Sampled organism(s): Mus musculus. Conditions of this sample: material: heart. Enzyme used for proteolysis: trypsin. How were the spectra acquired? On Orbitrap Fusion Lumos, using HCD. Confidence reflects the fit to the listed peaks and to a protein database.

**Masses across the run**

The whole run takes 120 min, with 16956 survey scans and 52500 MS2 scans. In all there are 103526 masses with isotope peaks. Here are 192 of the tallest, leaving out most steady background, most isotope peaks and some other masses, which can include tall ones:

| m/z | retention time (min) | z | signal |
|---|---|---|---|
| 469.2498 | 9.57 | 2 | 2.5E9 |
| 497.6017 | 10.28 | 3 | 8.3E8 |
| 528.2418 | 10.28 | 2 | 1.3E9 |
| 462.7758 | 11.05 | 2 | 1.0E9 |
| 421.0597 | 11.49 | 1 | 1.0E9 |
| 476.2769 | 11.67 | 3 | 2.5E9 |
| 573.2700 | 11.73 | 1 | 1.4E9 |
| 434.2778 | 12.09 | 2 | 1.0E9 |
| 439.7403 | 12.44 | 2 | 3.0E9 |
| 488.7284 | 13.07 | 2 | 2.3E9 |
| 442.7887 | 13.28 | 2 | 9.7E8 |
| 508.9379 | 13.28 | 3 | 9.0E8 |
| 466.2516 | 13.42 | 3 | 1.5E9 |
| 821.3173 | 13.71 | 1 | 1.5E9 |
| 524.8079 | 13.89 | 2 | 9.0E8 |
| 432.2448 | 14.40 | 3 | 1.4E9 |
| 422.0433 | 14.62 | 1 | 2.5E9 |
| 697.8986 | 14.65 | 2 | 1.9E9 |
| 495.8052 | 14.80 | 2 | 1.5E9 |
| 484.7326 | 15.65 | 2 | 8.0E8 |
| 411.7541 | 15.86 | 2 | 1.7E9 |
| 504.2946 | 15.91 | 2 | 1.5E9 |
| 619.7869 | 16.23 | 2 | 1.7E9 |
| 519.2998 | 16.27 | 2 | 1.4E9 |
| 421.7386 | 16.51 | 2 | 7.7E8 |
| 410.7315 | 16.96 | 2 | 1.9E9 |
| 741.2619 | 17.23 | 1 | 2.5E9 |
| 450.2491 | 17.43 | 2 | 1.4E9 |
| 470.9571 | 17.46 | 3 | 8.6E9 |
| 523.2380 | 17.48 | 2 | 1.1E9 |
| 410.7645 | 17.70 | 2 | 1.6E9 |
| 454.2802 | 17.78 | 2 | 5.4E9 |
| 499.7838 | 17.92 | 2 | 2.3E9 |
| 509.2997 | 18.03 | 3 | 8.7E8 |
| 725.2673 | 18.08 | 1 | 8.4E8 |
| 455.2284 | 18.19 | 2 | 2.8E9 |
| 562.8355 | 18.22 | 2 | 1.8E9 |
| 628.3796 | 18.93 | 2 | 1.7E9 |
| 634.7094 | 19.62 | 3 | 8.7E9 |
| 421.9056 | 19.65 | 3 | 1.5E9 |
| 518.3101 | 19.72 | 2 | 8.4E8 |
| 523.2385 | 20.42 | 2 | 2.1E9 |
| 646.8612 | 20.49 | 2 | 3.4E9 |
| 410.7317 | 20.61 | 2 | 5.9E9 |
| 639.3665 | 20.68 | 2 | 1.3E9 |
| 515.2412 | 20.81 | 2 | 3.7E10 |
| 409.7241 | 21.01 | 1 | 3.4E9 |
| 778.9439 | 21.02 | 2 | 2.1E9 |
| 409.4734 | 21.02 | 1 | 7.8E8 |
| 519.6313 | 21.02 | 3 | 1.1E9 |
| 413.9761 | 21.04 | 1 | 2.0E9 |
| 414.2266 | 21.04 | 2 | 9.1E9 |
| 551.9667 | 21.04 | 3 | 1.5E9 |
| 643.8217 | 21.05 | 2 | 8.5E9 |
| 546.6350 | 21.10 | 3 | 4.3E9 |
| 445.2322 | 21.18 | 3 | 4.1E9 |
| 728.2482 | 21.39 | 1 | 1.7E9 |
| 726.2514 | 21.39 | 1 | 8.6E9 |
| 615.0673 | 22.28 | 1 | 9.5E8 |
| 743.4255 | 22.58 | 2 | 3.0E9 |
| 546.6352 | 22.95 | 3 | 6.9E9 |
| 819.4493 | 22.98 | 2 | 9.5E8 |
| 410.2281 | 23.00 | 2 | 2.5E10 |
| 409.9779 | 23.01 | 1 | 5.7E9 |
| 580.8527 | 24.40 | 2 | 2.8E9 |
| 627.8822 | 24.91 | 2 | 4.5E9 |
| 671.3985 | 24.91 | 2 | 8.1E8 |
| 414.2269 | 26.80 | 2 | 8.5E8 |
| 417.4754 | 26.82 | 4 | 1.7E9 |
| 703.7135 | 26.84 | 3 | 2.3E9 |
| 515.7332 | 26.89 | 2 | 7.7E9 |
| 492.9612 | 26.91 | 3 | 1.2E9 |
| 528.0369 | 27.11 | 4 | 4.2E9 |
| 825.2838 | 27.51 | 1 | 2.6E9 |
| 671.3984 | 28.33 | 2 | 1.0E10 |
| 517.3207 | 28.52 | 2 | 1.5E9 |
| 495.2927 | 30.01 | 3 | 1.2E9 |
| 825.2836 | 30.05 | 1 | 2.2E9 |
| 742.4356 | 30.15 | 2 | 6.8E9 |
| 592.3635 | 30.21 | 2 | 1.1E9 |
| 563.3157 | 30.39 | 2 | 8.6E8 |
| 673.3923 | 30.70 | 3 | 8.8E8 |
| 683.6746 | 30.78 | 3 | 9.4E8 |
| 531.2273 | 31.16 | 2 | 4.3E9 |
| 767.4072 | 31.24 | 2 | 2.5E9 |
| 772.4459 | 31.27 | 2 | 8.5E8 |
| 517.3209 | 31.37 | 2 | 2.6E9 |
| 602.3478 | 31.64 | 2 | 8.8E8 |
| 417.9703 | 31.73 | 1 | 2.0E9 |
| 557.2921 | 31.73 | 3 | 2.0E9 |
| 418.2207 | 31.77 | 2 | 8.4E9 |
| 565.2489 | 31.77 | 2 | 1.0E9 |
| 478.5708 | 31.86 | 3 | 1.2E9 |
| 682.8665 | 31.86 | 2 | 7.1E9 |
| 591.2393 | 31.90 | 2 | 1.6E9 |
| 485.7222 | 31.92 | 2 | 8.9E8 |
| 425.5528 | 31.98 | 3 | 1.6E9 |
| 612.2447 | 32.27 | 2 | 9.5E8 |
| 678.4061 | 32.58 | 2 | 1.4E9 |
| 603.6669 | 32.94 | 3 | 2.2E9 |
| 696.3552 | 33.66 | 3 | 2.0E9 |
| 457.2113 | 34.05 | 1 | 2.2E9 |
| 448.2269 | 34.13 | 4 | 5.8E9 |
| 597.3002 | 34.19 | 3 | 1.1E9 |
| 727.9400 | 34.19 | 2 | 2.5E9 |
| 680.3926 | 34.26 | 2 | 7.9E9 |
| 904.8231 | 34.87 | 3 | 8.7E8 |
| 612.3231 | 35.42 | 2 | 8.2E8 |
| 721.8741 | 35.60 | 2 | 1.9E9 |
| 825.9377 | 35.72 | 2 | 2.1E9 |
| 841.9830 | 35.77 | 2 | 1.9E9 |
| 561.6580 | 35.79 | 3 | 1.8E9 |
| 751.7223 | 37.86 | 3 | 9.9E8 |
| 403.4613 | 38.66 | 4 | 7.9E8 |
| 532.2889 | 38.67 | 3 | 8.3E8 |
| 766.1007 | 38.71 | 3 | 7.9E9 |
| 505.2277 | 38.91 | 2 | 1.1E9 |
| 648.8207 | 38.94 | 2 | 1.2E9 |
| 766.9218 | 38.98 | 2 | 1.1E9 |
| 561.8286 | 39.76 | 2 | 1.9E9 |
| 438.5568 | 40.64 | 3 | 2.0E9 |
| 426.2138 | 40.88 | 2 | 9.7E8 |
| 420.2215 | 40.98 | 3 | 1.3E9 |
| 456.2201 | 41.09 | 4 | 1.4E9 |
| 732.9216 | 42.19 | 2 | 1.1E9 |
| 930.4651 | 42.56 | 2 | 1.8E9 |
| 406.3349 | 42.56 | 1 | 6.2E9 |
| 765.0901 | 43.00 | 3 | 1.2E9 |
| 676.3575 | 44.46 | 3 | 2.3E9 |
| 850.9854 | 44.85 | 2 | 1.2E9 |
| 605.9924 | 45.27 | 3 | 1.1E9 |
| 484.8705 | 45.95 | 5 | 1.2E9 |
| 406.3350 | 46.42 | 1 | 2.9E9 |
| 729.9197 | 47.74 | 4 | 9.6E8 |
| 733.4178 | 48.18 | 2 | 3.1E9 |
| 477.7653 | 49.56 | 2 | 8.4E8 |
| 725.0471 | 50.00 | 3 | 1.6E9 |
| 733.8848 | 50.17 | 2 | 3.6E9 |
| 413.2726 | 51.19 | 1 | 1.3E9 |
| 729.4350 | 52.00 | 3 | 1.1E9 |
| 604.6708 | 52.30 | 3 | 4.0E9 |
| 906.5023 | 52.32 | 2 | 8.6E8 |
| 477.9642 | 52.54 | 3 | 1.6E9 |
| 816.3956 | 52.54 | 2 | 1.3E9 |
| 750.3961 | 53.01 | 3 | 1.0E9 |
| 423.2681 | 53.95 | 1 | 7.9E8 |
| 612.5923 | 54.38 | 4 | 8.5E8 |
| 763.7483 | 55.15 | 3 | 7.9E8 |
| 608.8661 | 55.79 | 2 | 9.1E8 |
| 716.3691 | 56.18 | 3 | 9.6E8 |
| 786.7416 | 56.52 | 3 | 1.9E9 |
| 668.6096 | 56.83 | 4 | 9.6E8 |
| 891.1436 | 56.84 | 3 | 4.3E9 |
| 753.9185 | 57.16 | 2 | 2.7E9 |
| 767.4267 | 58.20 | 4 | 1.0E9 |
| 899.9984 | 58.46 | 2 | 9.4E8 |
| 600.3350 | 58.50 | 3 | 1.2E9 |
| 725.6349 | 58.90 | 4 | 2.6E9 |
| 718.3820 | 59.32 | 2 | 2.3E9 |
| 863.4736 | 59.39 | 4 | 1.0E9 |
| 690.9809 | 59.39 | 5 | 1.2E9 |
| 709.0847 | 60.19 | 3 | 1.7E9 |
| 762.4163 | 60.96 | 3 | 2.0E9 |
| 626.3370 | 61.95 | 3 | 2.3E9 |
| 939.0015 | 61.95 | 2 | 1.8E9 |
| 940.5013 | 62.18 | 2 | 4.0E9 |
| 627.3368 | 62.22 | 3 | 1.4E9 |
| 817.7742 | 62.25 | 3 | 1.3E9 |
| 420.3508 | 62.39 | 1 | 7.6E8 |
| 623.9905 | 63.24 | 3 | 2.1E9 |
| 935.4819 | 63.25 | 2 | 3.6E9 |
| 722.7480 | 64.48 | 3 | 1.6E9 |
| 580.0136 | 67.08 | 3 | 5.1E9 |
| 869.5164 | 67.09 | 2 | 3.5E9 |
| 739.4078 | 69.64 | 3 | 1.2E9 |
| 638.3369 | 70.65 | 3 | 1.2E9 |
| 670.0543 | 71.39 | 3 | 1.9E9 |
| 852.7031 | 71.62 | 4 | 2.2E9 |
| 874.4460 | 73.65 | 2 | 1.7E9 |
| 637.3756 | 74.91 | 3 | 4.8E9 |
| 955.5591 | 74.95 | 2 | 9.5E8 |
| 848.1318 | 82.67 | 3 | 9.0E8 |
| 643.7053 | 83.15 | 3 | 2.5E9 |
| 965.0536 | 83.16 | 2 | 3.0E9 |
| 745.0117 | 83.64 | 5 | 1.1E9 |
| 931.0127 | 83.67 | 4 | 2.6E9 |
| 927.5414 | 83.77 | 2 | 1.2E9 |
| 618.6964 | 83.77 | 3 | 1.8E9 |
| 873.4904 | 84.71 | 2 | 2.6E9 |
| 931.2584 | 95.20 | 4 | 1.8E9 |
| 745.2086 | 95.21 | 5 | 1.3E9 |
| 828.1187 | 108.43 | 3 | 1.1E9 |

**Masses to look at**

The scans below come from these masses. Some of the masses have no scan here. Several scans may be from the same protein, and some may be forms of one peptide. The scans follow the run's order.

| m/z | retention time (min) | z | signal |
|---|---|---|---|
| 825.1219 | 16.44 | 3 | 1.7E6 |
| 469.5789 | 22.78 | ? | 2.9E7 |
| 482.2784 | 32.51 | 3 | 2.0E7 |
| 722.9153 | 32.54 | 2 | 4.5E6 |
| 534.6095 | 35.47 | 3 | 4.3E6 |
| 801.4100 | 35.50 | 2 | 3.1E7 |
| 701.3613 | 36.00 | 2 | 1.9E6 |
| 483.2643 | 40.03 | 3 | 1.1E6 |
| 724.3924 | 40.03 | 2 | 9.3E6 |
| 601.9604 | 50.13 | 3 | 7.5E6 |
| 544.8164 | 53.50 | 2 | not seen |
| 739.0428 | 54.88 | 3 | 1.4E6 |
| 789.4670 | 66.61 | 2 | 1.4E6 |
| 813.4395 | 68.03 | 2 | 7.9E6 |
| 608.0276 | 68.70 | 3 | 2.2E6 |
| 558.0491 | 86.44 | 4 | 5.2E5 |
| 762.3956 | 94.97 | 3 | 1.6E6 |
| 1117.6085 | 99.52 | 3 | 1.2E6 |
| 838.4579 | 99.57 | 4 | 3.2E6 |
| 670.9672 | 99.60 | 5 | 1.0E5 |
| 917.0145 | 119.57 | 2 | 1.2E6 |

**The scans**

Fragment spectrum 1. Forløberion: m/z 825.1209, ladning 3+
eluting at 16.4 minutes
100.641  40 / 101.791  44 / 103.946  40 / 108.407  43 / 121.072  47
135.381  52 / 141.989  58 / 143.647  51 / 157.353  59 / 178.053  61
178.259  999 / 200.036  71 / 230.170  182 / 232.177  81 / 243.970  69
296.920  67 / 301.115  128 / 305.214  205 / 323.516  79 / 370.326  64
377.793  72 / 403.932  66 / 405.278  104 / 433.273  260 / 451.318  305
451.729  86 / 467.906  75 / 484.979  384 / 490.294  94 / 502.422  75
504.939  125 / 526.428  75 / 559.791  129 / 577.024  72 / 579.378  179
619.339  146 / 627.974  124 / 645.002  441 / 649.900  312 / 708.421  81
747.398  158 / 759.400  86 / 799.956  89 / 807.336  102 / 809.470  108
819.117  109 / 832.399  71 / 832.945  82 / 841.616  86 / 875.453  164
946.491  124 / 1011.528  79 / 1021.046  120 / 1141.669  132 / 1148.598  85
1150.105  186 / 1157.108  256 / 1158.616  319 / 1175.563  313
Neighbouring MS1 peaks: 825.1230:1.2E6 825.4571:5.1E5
Top hit: [+304.2071]-QGQ[+0.9840]QQAGGDGK[+304.2071]TEQK[+304.2071]
Confidence: very likely, 95%
Other candidates: none in contention
Peak labels:
451.318: y1
579.378: y2
708.421: y3
809.470: y4
649.900: y6 2+
799.956: y10 2+
1021.046: y14 2+
433.273: b1
490.294: b2
619.339: b3
747.398: b4
875.453: b5
946.491: b6
1175.563: b9
832.945: b11 2+
405.278: a1
819.117: parent-H2O 3+
301.115: internal AGGD
305.214: intact tag

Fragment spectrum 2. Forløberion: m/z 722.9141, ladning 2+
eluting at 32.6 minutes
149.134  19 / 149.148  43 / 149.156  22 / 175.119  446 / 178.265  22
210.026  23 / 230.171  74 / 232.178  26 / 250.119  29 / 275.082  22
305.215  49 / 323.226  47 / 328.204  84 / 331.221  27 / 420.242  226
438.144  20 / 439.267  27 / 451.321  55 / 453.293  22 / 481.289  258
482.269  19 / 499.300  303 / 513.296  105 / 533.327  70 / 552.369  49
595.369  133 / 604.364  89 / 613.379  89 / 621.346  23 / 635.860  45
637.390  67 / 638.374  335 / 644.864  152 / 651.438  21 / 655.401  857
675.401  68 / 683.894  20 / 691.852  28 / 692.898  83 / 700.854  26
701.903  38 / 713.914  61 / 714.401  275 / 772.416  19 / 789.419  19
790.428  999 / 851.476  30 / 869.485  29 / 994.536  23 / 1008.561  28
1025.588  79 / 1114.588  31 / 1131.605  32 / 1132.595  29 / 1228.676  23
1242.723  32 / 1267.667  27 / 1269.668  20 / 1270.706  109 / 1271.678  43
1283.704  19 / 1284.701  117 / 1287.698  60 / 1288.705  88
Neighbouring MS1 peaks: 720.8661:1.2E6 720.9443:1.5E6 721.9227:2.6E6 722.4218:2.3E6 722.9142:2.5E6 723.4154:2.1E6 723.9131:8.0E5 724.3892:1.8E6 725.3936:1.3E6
Top hit: [+304.2071]-DLAADPLNRR
Confidence: near certain, 99%
Other candidates: none in contention
Peak labels:
175.119: y1
331.221: y2
655.401: y5
328.204: y5 2+
1025.588: y9
513.296: y9 2+
420.242: b1
533.327: b2
604.364: b3
675.401: b4
790.428: b5
1270.706: b9
635.860: b9 2+
638.374: y5-NH3
1008.561: y9-NH3
772.416: b5-H2O
1242.723: a9
713.914: parent-H2O 2+
714.401: parent-NH3 2+
481.289: internal PLNR
305.215: intact tag

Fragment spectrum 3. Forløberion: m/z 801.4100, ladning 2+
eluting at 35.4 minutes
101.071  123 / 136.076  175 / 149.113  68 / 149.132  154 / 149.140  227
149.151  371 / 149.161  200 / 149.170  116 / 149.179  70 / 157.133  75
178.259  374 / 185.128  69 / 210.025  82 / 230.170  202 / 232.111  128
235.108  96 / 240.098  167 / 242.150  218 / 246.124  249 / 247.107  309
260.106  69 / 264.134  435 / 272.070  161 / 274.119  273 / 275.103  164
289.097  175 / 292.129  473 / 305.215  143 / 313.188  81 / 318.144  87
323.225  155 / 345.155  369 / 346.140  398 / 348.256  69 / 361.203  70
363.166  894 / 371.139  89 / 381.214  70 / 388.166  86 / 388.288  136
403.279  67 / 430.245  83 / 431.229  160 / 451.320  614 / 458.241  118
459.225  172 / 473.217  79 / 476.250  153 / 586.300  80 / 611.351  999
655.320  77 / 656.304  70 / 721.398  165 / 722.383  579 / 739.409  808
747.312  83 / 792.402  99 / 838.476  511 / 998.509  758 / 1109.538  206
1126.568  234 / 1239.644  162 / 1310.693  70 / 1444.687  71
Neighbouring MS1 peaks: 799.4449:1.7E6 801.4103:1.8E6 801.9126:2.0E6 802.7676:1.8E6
Top hit: QYALQC[+57.0215]VQC[+57.0215]K[+304.2071]
Confidence: near certain, 99%
Other candidates: none in contention
Peak labels:
451.320: y1
611.351: y2
739.409: y3
838.476: y4
998.509: y5
1126.568: y6
1239.644: y7
1310.693: y8
292.129: b2
363.166: b3
476.250: b4
721.398: y3-H2O
722.383: y3-NH3
1109.538: y6-NH3
274.119: b2-H2O
275.103: b2-NH3
345.155: b3-H2O
346.140: b3-NH3
458.241: b4-H2O
459.225: b4-NH3
586.300: b5-H2O
747.312: b6-NH3
101.071: a1
264.134: a2
792.402: parent-H2O 2+
157.133: internal AL-CO
185.128: internal AL
232.111: internal C[+57.0215]V-CO
235.108: internal YA
242.150: internal LQ
260.106: internal C[+57.0215]V
289.097: internal QC[+57.0215]
313.188: internal ALQ
388.166: internal QC[+57.0215]V
473.217: internal ALQC[+57.0215]
136.076: imm Y
305.215: intact tag

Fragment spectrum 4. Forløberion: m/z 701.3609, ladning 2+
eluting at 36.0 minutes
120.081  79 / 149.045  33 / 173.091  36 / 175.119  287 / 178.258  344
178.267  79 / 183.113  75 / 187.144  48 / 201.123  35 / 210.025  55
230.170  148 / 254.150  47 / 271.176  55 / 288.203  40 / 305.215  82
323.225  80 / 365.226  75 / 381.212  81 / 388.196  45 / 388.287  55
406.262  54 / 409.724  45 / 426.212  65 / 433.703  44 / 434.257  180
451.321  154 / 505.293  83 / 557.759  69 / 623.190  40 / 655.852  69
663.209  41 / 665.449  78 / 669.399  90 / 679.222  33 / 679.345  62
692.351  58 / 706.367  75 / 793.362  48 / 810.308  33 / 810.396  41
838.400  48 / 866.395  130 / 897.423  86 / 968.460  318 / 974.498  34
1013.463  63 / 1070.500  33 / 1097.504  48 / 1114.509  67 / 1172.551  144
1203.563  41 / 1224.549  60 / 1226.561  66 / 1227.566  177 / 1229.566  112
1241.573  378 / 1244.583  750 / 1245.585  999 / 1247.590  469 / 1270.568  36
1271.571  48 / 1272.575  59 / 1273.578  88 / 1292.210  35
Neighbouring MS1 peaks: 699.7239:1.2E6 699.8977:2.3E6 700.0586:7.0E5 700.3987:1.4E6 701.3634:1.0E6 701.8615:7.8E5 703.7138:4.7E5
Top hit: [+304.2071]-EASNC[+57.0215]FTIR
Confidence: near certain, 99%
Other candidates: none in contention
Peak labels:
175.119: y1
288.203: y2
810.396: y6
897.423: y7
968.460: y8
434.257: b1
505.293: b2
706.367: b4
866.395: b5
1013.463: b6
1114.509: b7
271.176: y2-NH3
793.362: y6-NH3
406.262: a1
838.400: a5
692.351: parent-H2O 2+
120.081: imm F
305.215: intact tag

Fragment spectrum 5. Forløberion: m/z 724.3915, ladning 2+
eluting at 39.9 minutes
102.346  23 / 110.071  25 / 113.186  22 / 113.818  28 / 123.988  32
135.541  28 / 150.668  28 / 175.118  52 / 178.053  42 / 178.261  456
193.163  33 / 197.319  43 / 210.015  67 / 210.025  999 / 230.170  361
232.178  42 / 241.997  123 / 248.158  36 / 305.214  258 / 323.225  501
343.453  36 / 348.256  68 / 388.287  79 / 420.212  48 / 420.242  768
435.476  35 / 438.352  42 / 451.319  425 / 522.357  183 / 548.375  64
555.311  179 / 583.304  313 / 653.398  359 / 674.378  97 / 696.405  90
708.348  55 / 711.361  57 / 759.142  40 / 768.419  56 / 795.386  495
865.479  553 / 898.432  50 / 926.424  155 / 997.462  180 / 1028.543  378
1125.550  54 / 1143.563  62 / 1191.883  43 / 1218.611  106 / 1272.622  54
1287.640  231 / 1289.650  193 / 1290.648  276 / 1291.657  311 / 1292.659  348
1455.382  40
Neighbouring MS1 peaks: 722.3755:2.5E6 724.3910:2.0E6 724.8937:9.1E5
Top hit: [+304.2071]-DYPDMAK[+304.2071]
Confidence: near certain, 99%
Other candidates: none in contention
Peak labels:
451.319: y1
522.357: y2
653.398: y3
768.419: y4
865.479: y5
1028.543: y6
420.242: b1
583.304: b2
795.386: b4
926.424: b5
997.462: b6
555.311: a2
898.432: a5
305.214: intact tag

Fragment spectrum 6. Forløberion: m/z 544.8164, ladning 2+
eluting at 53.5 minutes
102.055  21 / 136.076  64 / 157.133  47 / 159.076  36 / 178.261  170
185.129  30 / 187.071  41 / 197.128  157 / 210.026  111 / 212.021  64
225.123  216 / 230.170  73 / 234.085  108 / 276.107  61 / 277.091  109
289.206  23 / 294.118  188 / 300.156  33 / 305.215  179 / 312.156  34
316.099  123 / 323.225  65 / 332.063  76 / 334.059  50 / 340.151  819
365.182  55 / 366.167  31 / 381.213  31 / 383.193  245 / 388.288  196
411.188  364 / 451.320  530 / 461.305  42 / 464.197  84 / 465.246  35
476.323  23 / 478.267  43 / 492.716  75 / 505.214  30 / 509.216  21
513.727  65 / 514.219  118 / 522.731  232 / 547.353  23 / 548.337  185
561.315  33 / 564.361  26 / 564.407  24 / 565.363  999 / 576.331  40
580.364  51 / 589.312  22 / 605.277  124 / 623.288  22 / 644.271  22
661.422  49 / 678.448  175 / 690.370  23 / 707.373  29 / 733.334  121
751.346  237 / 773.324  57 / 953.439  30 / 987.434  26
Top hit: no peptide assigned

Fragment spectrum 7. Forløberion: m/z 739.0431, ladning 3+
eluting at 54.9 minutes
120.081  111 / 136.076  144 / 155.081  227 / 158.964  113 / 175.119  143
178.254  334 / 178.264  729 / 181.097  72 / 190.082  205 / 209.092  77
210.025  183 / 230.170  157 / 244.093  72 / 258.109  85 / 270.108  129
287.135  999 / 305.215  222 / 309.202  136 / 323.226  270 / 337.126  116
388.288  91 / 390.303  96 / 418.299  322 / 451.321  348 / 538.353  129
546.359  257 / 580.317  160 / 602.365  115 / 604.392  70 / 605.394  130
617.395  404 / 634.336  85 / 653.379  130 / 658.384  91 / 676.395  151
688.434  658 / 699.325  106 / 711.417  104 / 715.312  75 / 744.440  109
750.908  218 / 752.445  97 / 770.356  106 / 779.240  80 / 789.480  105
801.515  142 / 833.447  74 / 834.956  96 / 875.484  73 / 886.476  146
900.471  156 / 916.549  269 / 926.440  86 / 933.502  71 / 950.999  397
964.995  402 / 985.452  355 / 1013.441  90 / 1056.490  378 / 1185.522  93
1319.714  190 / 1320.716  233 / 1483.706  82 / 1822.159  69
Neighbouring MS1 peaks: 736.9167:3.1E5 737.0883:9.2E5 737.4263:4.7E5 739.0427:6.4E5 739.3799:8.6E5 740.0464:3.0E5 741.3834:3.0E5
Top hit: [+304.2071]-LQAALDNEAGGRPAMEPGN
Confidence: near certain, 99%
Other candidates: none in contention
Peak labels:
190.082: y2
287.135: y3
715.312: y7
985.452: y10
1056.490: y11
1185.522: y12
418.299: b1
546.359: b2
617.395: b3
688.434: b4
801.515: b5
916.549: b6
750.908: b12 2+
834.956: b14 2+
900.471: b15 2+
964.995: b16 2+
270.108: y3-NH3
390.303: a1
155.081: internal PG
244.093: internal NE
258.109: internal EAG
305.215: intact tag

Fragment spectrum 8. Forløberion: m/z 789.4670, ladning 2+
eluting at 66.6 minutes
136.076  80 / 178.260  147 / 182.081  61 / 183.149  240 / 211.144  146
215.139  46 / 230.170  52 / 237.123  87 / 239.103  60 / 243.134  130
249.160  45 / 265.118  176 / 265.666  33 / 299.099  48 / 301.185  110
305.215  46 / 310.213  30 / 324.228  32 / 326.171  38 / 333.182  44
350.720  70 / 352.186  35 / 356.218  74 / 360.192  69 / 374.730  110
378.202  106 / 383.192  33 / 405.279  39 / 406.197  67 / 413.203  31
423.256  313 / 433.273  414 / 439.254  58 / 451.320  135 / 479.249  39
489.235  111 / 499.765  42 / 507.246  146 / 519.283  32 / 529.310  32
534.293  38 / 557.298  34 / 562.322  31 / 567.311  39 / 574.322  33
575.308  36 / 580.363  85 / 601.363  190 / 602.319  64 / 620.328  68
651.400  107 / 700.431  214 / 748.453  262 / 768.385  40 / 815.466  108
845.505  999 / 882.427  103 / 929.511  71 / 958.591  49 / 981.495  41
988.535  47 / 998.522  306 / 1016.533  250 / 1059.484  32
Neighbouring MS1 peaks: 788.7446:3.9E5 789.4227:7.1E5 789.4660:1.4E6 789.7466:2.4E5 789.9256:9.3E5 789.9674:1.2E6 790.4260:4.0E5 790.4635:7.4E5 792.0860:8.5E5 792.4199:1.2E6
Top hit: TYIELLPPAEK[+304.2071]
Confidence: very likely, 90%
Other candidates: none in contention
Peak labels:
451.320: y1
580.363: y2
651.400: y3
748.453: y4
845.505: y5
423.256: y5 2+
958.591: y6
265.118: b2
378.202: b3
507.246: b4
620.328: b5
360.192: b3-H2O
489.235: b4-H2O
602.319: b5-H2O
237.123: a2
479.249: a4
183.149: internal LP-CO
211.144: internal LP
215.139: internal IE-CO
243.134: internal IE
324.228: internal LLP
356.218: internal IEL
406.197: internal YIE
519.283: internal YIEL
136.076: imm Y
305.215: intact tag

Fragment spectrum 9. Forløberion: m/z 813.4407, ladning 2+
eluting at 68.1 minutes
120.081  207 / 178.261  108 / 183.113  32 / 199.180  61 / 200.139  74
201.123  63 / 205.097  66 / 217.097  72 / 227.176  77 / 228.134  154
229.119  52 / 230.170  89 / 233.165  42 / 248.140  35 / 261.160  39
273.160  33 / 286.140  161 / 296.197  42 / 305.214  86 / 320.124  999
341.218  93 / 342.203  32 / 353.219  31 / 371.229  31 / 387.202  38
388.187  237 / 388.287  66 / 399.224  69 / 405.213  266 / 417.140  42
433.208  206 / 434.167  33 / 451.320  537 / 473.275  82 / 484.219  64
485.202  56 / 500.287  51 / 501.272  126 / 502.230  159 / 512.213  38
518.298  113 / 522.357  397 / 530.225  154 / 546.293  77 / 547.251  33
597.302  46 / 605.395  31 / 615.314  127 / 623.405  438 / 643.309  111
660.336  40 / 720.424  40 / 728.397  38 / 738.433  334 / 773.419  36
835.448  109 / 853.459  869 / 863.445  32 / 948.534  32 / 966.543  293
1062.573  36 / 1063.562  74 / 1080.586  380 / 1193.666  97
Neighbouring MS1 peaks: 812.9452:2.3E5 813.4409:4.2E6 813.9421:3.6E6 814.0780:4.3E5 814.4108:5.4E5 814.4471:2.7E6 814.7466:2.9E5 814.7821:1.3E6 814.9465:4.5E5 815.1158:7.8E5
Top hit: FGDLLNIDDTAK[+304.2071]
Confidence: near certain, 99%
Other candidates: none in contention
Peak labels:
451.320: y1
522.357: y2
623.405: y3
738.433: y4
853.459: y5
966.543: y6
1080.586: y7
1193.666: y8
205.097: b2
320.124: b3
433.208: b4
546.293: b5
660.336: b6
773.419: b7
605.395: y3-H2O
720.424: y4-H2O
835.448: y5-H2O
948.534: y6-H2O
1062.573: y7-H2O
1063.562: y7-NH3
643.309: b6-NH3
405.213: a4
518.298: a5
199.180: internal LL-CO
200.139: internal LN-CO
201.123: internal DL-CO
227.176: internal LL
228.134: internal LN
229.119: internal DL
286.140: internal GDL
341.218: internal LLN
342.203: internal DLL
399.224: internal GDLL
120.081: imm F
305.214: intact tag

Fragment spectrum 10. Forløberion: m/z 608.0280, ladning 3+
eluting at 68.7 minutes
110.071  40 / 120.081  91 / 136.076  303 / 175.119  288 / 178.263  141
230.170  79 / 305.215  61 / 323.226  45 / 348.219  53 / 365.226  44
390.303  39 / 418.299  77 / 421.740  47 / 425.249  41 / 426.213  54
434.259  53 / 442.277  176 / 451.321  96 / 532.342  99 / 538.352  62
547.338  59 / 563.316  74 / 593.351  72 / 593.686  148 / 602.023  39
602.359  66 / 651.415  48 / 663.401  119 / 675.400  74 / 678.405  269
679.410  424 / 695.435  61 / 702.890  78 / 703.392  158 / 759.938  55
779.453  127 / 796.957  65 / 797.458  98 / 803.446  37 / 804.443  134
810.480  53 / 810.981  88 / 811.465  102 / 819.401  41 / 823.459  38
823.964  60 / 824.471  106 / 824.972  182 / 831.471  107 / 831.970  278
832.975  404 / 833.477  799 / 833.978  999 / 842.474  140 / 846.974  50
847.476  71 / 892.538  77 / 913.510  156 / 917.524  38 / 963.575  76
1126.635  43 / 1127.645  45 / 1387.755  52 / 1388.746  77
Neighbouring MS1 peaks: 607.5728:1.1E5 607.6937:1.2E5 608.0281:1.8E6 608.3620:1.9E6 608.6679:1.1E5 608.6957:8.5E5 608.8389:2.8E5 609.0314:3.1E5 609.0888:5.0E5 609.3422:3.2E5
Top hit: [+304.2071]-IGGFYALTPRPGLR
Confidence: near certain, 99%
Other candidates: none in contention
Peak labels:
175.119: y1
442.277: y4
695.435: y6
348.219: y6 2+
702.890: y13 2+
418.299: b1
532.342: b3
679.410: b4
842.474: b5
913.510: b6
1127.645: b8
425.249: y4-NH3
678.405: y6-NH3
779.453: y7-NH3
892.538: y8-NH3
963.575: y9-NH3
1126.635: y10-NH3
1387.755: y13-NH3
390.303: a1
651.415: a4
602.023: parent-H2O 3+
120.081: imm F
136.076: imm Y
305.215: intact tag
602.359: parent-H2O 3+ iso1
Apparently also in the isolation window: [+304.2071]-ELQELVQYPVEHPDK[+304.2071] (4+), giving y1 451.321, b2 547.338, y3 663.401, b3 675.400, b4 804.443, b5 917.524

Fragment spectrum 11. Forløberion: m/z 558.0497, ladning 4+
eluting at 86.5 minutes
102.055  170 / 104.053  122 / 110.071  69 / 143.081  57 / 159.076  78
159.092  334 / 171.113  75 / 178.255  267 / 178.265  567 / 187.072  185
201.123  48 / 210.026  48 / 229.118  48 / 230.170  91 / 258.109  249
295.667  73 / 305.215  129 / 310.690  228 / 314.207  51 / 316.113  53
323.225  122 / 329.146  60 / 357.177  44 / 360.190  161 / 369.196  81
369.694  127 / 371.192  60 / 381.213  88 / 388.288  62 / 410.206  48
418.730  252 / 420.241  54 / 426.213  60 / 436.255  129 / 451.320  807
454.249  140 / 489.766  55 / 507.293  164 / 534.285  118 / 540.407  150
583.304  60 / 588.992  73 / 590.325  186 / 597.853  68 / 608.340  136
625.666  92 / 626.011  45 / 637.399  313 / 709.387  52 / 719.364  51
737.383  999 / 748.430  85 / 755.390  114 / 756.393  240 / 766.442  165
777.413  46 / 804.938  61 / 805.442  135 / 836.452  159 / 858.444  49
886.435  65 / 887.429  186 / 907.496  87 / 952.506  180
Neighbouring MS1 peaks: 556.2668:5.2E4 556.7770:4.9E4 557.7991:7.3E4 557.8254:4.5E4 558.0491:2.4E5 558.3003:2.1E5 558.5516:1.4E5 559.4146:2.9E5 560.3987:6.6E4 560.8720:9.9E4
Top hit: [+304.2071]-MATEVAADALGEEWK[+304.2071]
Confidence: near certain, 99%
Other candidates: none in contention
Peak labels:
451.320: y1
637.399: y2
766.442: y3
952.506: y5
436.255: b1
507.293: b2
608.340: b3
737.383: b4
836.452: b5
907.496: b6
310.690: y2-NH3 2+
748.430: y3-H2O
590.325: b3-H2O
709.387: a4
143.081: internal AA
159.076: internal AD-CO
171.113: internal VA
187.072: internal AD
201.123: internal EV-CO
229.118: internal EV
258.109: internal AAD
316.113: internal GEE
329.146: internal AADA
357.177: internal VAAD
371.192: internal EVAA
102.055: imm E
104.053: imm M
159.092: imm W
305.215: intact tag

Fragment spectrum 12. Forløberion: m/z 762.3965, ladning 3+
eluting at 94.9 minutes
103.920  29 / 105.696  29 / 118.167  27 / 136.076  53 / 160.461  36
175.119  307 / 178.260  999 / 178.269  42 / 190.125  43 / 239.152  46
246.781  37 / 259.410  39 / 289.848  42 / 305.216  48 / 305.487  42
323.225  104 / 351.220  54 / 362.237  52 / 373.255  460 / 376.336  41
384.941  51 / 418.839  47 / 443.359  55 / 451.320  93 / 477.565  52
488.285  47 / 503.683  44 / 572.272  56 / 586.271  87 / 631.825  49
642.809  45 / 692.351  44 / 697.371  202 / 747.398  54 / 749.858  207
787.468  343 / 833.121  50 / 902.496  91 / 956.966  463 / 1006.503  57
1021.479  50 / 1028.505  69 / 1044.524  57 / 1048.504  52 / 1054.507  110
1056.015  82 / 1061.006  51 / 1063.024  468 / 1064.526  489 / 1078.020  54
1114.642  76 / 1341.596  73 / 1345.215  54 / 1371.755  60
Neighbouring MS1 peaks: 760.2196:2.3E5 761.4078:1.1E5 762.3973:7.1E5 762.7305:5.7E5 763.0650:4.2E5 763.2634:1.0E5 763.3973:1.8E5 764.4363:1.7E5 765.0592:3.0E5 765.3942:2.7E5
Top hit: [+304.2071]-GHYTEGAELVDSVLDVVR + a sodium ion in place of a proton (+21.982 Da) (site open)
Confidence: very likely, 90%
Other candidates: none in contention
Peak labels:
175.119: y1
373.255: y3
488.285: y4
787.468: y7
902.496: y8
1114.642: y10
697.371: y13 2+
362.237: b1
586.271: b8 2+
642.809: b9 2+
692.351: b10 2+
749.858: b11 2+
956.966: b15 2+
1006.503: b16 2+
136.076: imm Y
305.216: intact tag

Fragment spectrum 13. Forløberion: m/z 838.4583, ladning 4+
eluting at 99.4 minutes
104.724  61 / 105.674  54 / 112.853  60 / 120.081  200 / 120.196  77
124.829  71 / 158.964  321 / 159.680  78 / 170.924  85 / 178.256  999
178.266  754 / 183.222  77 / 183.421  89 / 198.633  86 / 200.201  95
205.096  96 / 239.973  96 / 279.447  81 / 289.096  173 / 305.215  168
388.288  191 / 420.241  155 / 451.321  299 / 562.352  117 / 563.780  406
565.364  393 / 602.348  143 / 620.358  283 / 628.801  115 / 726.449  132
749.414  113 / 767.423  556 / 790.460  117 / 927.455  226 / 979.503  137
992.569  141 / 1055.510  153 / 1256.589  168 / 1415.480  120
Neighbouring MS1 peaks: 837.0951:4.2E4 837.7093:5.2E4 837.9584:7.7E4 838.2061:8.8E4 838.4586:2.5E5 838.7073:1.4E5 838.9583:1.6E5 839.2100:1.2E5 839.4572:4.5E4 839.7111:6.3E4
Top hit: [+304.2071]-DLSFC[+57.0215]QAELEADLEK[+304.2071]VETVNK[+304.2071]
Confidence: very likely, 90%
Other candidates: none in contention
Peak labels:
451.321: y1
565.364: y2
420.241: b1
620.358: b3
767.423: b4
927.455: b5
1055.510: b6
602.348: b3-H2O
749.414: b4-H2O
790.460: internal DLEK[+304.2071]
120.081: imm F
305.215: intact tag

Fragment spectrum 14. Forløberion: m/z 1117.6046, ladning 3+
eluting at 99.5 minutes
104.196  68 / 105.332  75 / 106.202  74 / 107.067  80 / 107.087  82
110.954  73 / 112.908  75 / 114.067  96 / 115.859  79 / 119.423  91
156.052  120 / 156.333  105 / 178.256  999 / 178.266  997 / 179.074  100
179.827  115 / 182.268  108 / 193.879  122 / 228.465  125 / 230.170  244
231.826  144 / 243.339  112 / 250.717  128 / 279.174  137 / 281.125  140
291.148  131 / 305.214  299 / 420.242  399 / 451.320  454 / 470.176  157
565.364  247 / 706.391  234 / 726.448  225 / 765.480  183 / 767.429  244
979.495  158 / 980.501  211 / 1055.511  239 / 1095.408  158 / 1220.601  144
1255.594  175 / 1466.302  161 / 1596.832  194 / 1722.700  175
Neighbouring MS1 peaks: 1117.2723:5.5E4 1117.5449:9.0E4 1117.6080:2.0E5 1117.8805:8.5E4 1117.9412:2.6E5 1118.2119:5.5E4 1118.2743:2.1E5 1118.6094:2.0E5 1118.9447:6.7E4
The same neutral mass as scan 13, at another charge and at about the same time. Recurring here: that scan's b1, b4, b6, y1 and y2.
Top hit: [+304.2071]-DLSFC[+57.0215]QAELEADLEK[+304.2071]VETVNK[+304.2071]
Confidence: very likely, 90%
Other candidates: none in contention
Peak labels:
451.320: y1
565.364: y2
765.480: y4
420.242: b1
767.429: b4
1055.511: b6
1255.594: b8
305.214: intact tag

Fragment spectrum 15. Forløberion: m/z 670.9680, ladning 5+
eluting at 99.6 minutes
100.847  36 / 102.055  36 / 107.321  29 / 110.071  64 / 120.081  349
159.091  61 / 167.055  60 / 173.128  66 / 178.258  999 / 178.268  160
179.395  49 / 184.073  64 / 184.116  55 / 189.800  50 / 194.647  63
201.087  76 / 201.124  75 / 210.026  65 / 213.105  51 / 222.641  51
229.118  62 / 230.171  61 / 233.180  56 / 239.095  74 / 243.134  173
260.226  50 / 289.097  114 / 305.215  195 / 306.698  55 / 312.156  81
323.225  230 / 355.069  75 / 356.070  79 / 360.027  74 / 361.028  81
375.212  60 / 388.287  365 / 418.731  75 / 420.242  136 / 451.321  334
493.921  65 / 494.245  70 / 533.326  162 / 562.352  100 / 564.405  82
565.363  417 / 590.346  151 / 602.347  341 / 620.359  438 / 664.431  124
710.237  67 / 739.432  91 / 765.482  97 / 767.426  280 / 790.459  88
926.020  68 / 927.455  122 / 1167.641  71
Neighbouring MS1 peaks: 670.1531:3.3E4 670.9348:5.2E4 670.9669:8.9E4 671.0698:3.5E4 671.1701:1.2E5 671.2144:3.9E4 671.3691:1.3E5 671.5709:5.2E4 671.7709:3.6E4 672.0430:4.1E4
The same neutral mass as scan 13, in a different charge state and at about the same time. Recurring here: that scan's b1, b3, b4, b5, y1 and y2.
Top hit: [+304.2071]-DLSFC[+57.0215]QAELEADLEK[+304.2071]VETVNK[+304.2071]
Confidence: very likely, 90%
Other candidates: none in contention
Peak labels:
451.321: y1
565.363: y2
664.431: y3
765.482: y4
420.242: b1
533.326: b2
620.359: b3
767.426: b4
927.455: b5
602.347: b3-H2O
739.432: a4
790.459: internal DLEK[+304.2071]
102.055: imm E
120.081: imm F
305.215: intact tag

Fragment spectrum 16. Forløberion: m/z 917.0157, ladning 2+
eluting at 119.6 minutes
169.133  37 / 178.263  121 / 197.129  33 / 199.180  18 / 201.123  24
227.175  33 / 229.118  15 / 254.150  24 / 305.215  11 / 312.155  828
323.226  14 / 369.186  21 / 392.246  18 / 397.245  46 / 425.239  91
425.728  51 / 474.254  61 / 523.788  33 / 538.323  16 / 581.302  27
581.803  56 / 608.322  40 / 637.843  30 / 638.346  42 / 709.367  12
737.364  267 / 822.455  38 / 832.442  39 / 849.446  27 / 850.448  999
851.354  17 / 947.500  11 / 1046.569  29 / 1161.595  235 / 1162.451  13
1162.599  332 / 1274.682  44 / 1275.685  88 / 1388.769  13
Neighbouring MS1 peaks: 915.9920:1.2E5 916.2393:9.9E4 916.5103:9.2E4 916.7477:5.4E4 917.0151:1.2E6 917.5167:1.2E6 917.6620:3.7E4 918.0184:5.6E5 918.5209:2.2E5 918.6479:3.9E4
Top hit: [+304.2071]-SSEELPVDIILASVG
Confidence: near certain, 99%
Other candidates: none in contention
Peak labels:
392.246: b1
608.322: b3
737.364: b4
850.448: b5
947.500: b6
1046.569: b7
1161.595: b8
1274.682: b9
832.442: b5-H2O
709.367: a4
822.455: a5
169.133: internal PV-CO
197.129: internal PV
199.180: internal II-CO
201.123: internal DI-CO
227.175: internal II
229.118: internal DI
312.155: internal PVD
425.239: internal LPVD
538.323: internal PVDII
305.215: intact tag
1162.599: b8 iso1

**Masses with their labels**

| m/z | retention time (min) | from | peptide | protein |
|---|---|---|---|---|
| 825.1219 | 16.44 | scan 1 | [+304.2071]-QGQ[+0.9840]QQAGGDGK[+304.2071]TEQK[+304.2071] | Hnrnpu |
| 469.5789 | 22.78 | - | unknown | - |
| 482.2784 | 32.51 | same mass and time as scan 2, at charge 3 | [+304.2071]-DLAADPLNRR | Armc1 |
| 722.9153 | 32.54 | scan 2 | [+304.2071]-DLAADPLNRR | Armc1 |
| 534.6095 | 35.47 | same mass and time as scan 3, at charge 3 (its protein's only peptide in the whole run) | QYALQC[+57.0215]VQC[+57.0215]K[+304.2071] | Fhl2 (rests on one peptide) |
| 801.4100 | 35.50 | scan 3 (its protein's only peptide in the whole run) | QYALQC[+57.0215]VQC[+57.0215]K[+304.2071] | Fhl2 (rests on one peptide) |
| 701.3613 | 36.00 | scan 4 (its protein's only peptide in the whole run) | [+304.2071]-EASNC[+57.0215]FTIR | Itm2b (rests on one peptide) |
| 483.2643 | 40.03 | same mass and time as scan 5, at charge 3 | [+304.2071]-DYPDMAK[+304.2071] | Scp2 |
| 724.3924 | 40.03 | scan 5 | [+304.2071]-DYPDMAK[+304.2071] | Scp2 |
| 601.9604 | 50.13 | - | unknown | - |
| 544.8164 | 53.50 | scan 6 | unknown | - |
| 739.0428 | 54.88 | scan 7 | [+304.2071]-LQAALDNEAGGRPAMEPGN | Hnrnpu |
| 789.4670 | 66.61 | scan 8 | TYIELLPPAEK[+304.2071] | Sorbs1 |
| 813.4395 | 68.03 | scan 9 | FGDLLNIDDTAK[+304.2071] | Sorbs1 |
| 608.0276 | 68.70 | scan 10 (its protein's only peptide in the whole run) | [+304.2071]-IGGFYALTPRPGLR | Smpd1 (rests on one peptide) |
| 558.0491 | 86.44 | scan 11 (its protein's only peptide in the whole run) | [+304.2071]-MATEVAADALGEEWK[+304.2071] | Rps6 (rests on one peptide) |
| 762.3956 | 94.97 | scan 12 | [+304.2071]-GHYTEGAELVDSVLDVVR with a sodium ion in place of a proton (+21.982 Da) (unlocalised) | Tubb4b (or a close relative) |
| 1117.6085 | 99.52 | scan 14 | [+304.2071]-DLSFC[+57.0215]QAELEADLEK[+304.2071]VETVNK[+304.2071] | Sorbs1 |
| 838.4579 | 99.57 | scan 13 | [+304.2071]-DLSFC[+57.0215]QAELEADLEK[+304.2071]VETVNK[+304.2071] | Sorbs1 |
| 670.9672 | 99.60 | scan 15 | [+304.2071]-DLSFC[+57.0215]QAELEADLEK[+304.2071]VETVNK[+304.2071] | Sorbs1 |
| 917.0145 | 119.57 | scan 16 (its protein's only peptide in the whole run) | [+304.2071]-SSEELPVDIILASVG | Copg1 (rests on one peptide) |

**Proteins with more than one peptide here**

- Scans 1 and 7: 2 peptides of Heterogeneous nuclear ribonucleoprotein U (Hnrnpu, Q8VEK3). These scans cover residues 38-56 and 200-214 of its 800 residues.
- Scans 8, 9, 13, 14 and 15: 3 peptides of Sorbin and SH3 domain-containing protein 1 (Sorbs1, Q62417). These scans cover residues 374-394, 1033-1044 and 1101-1111 of its 1290 residues.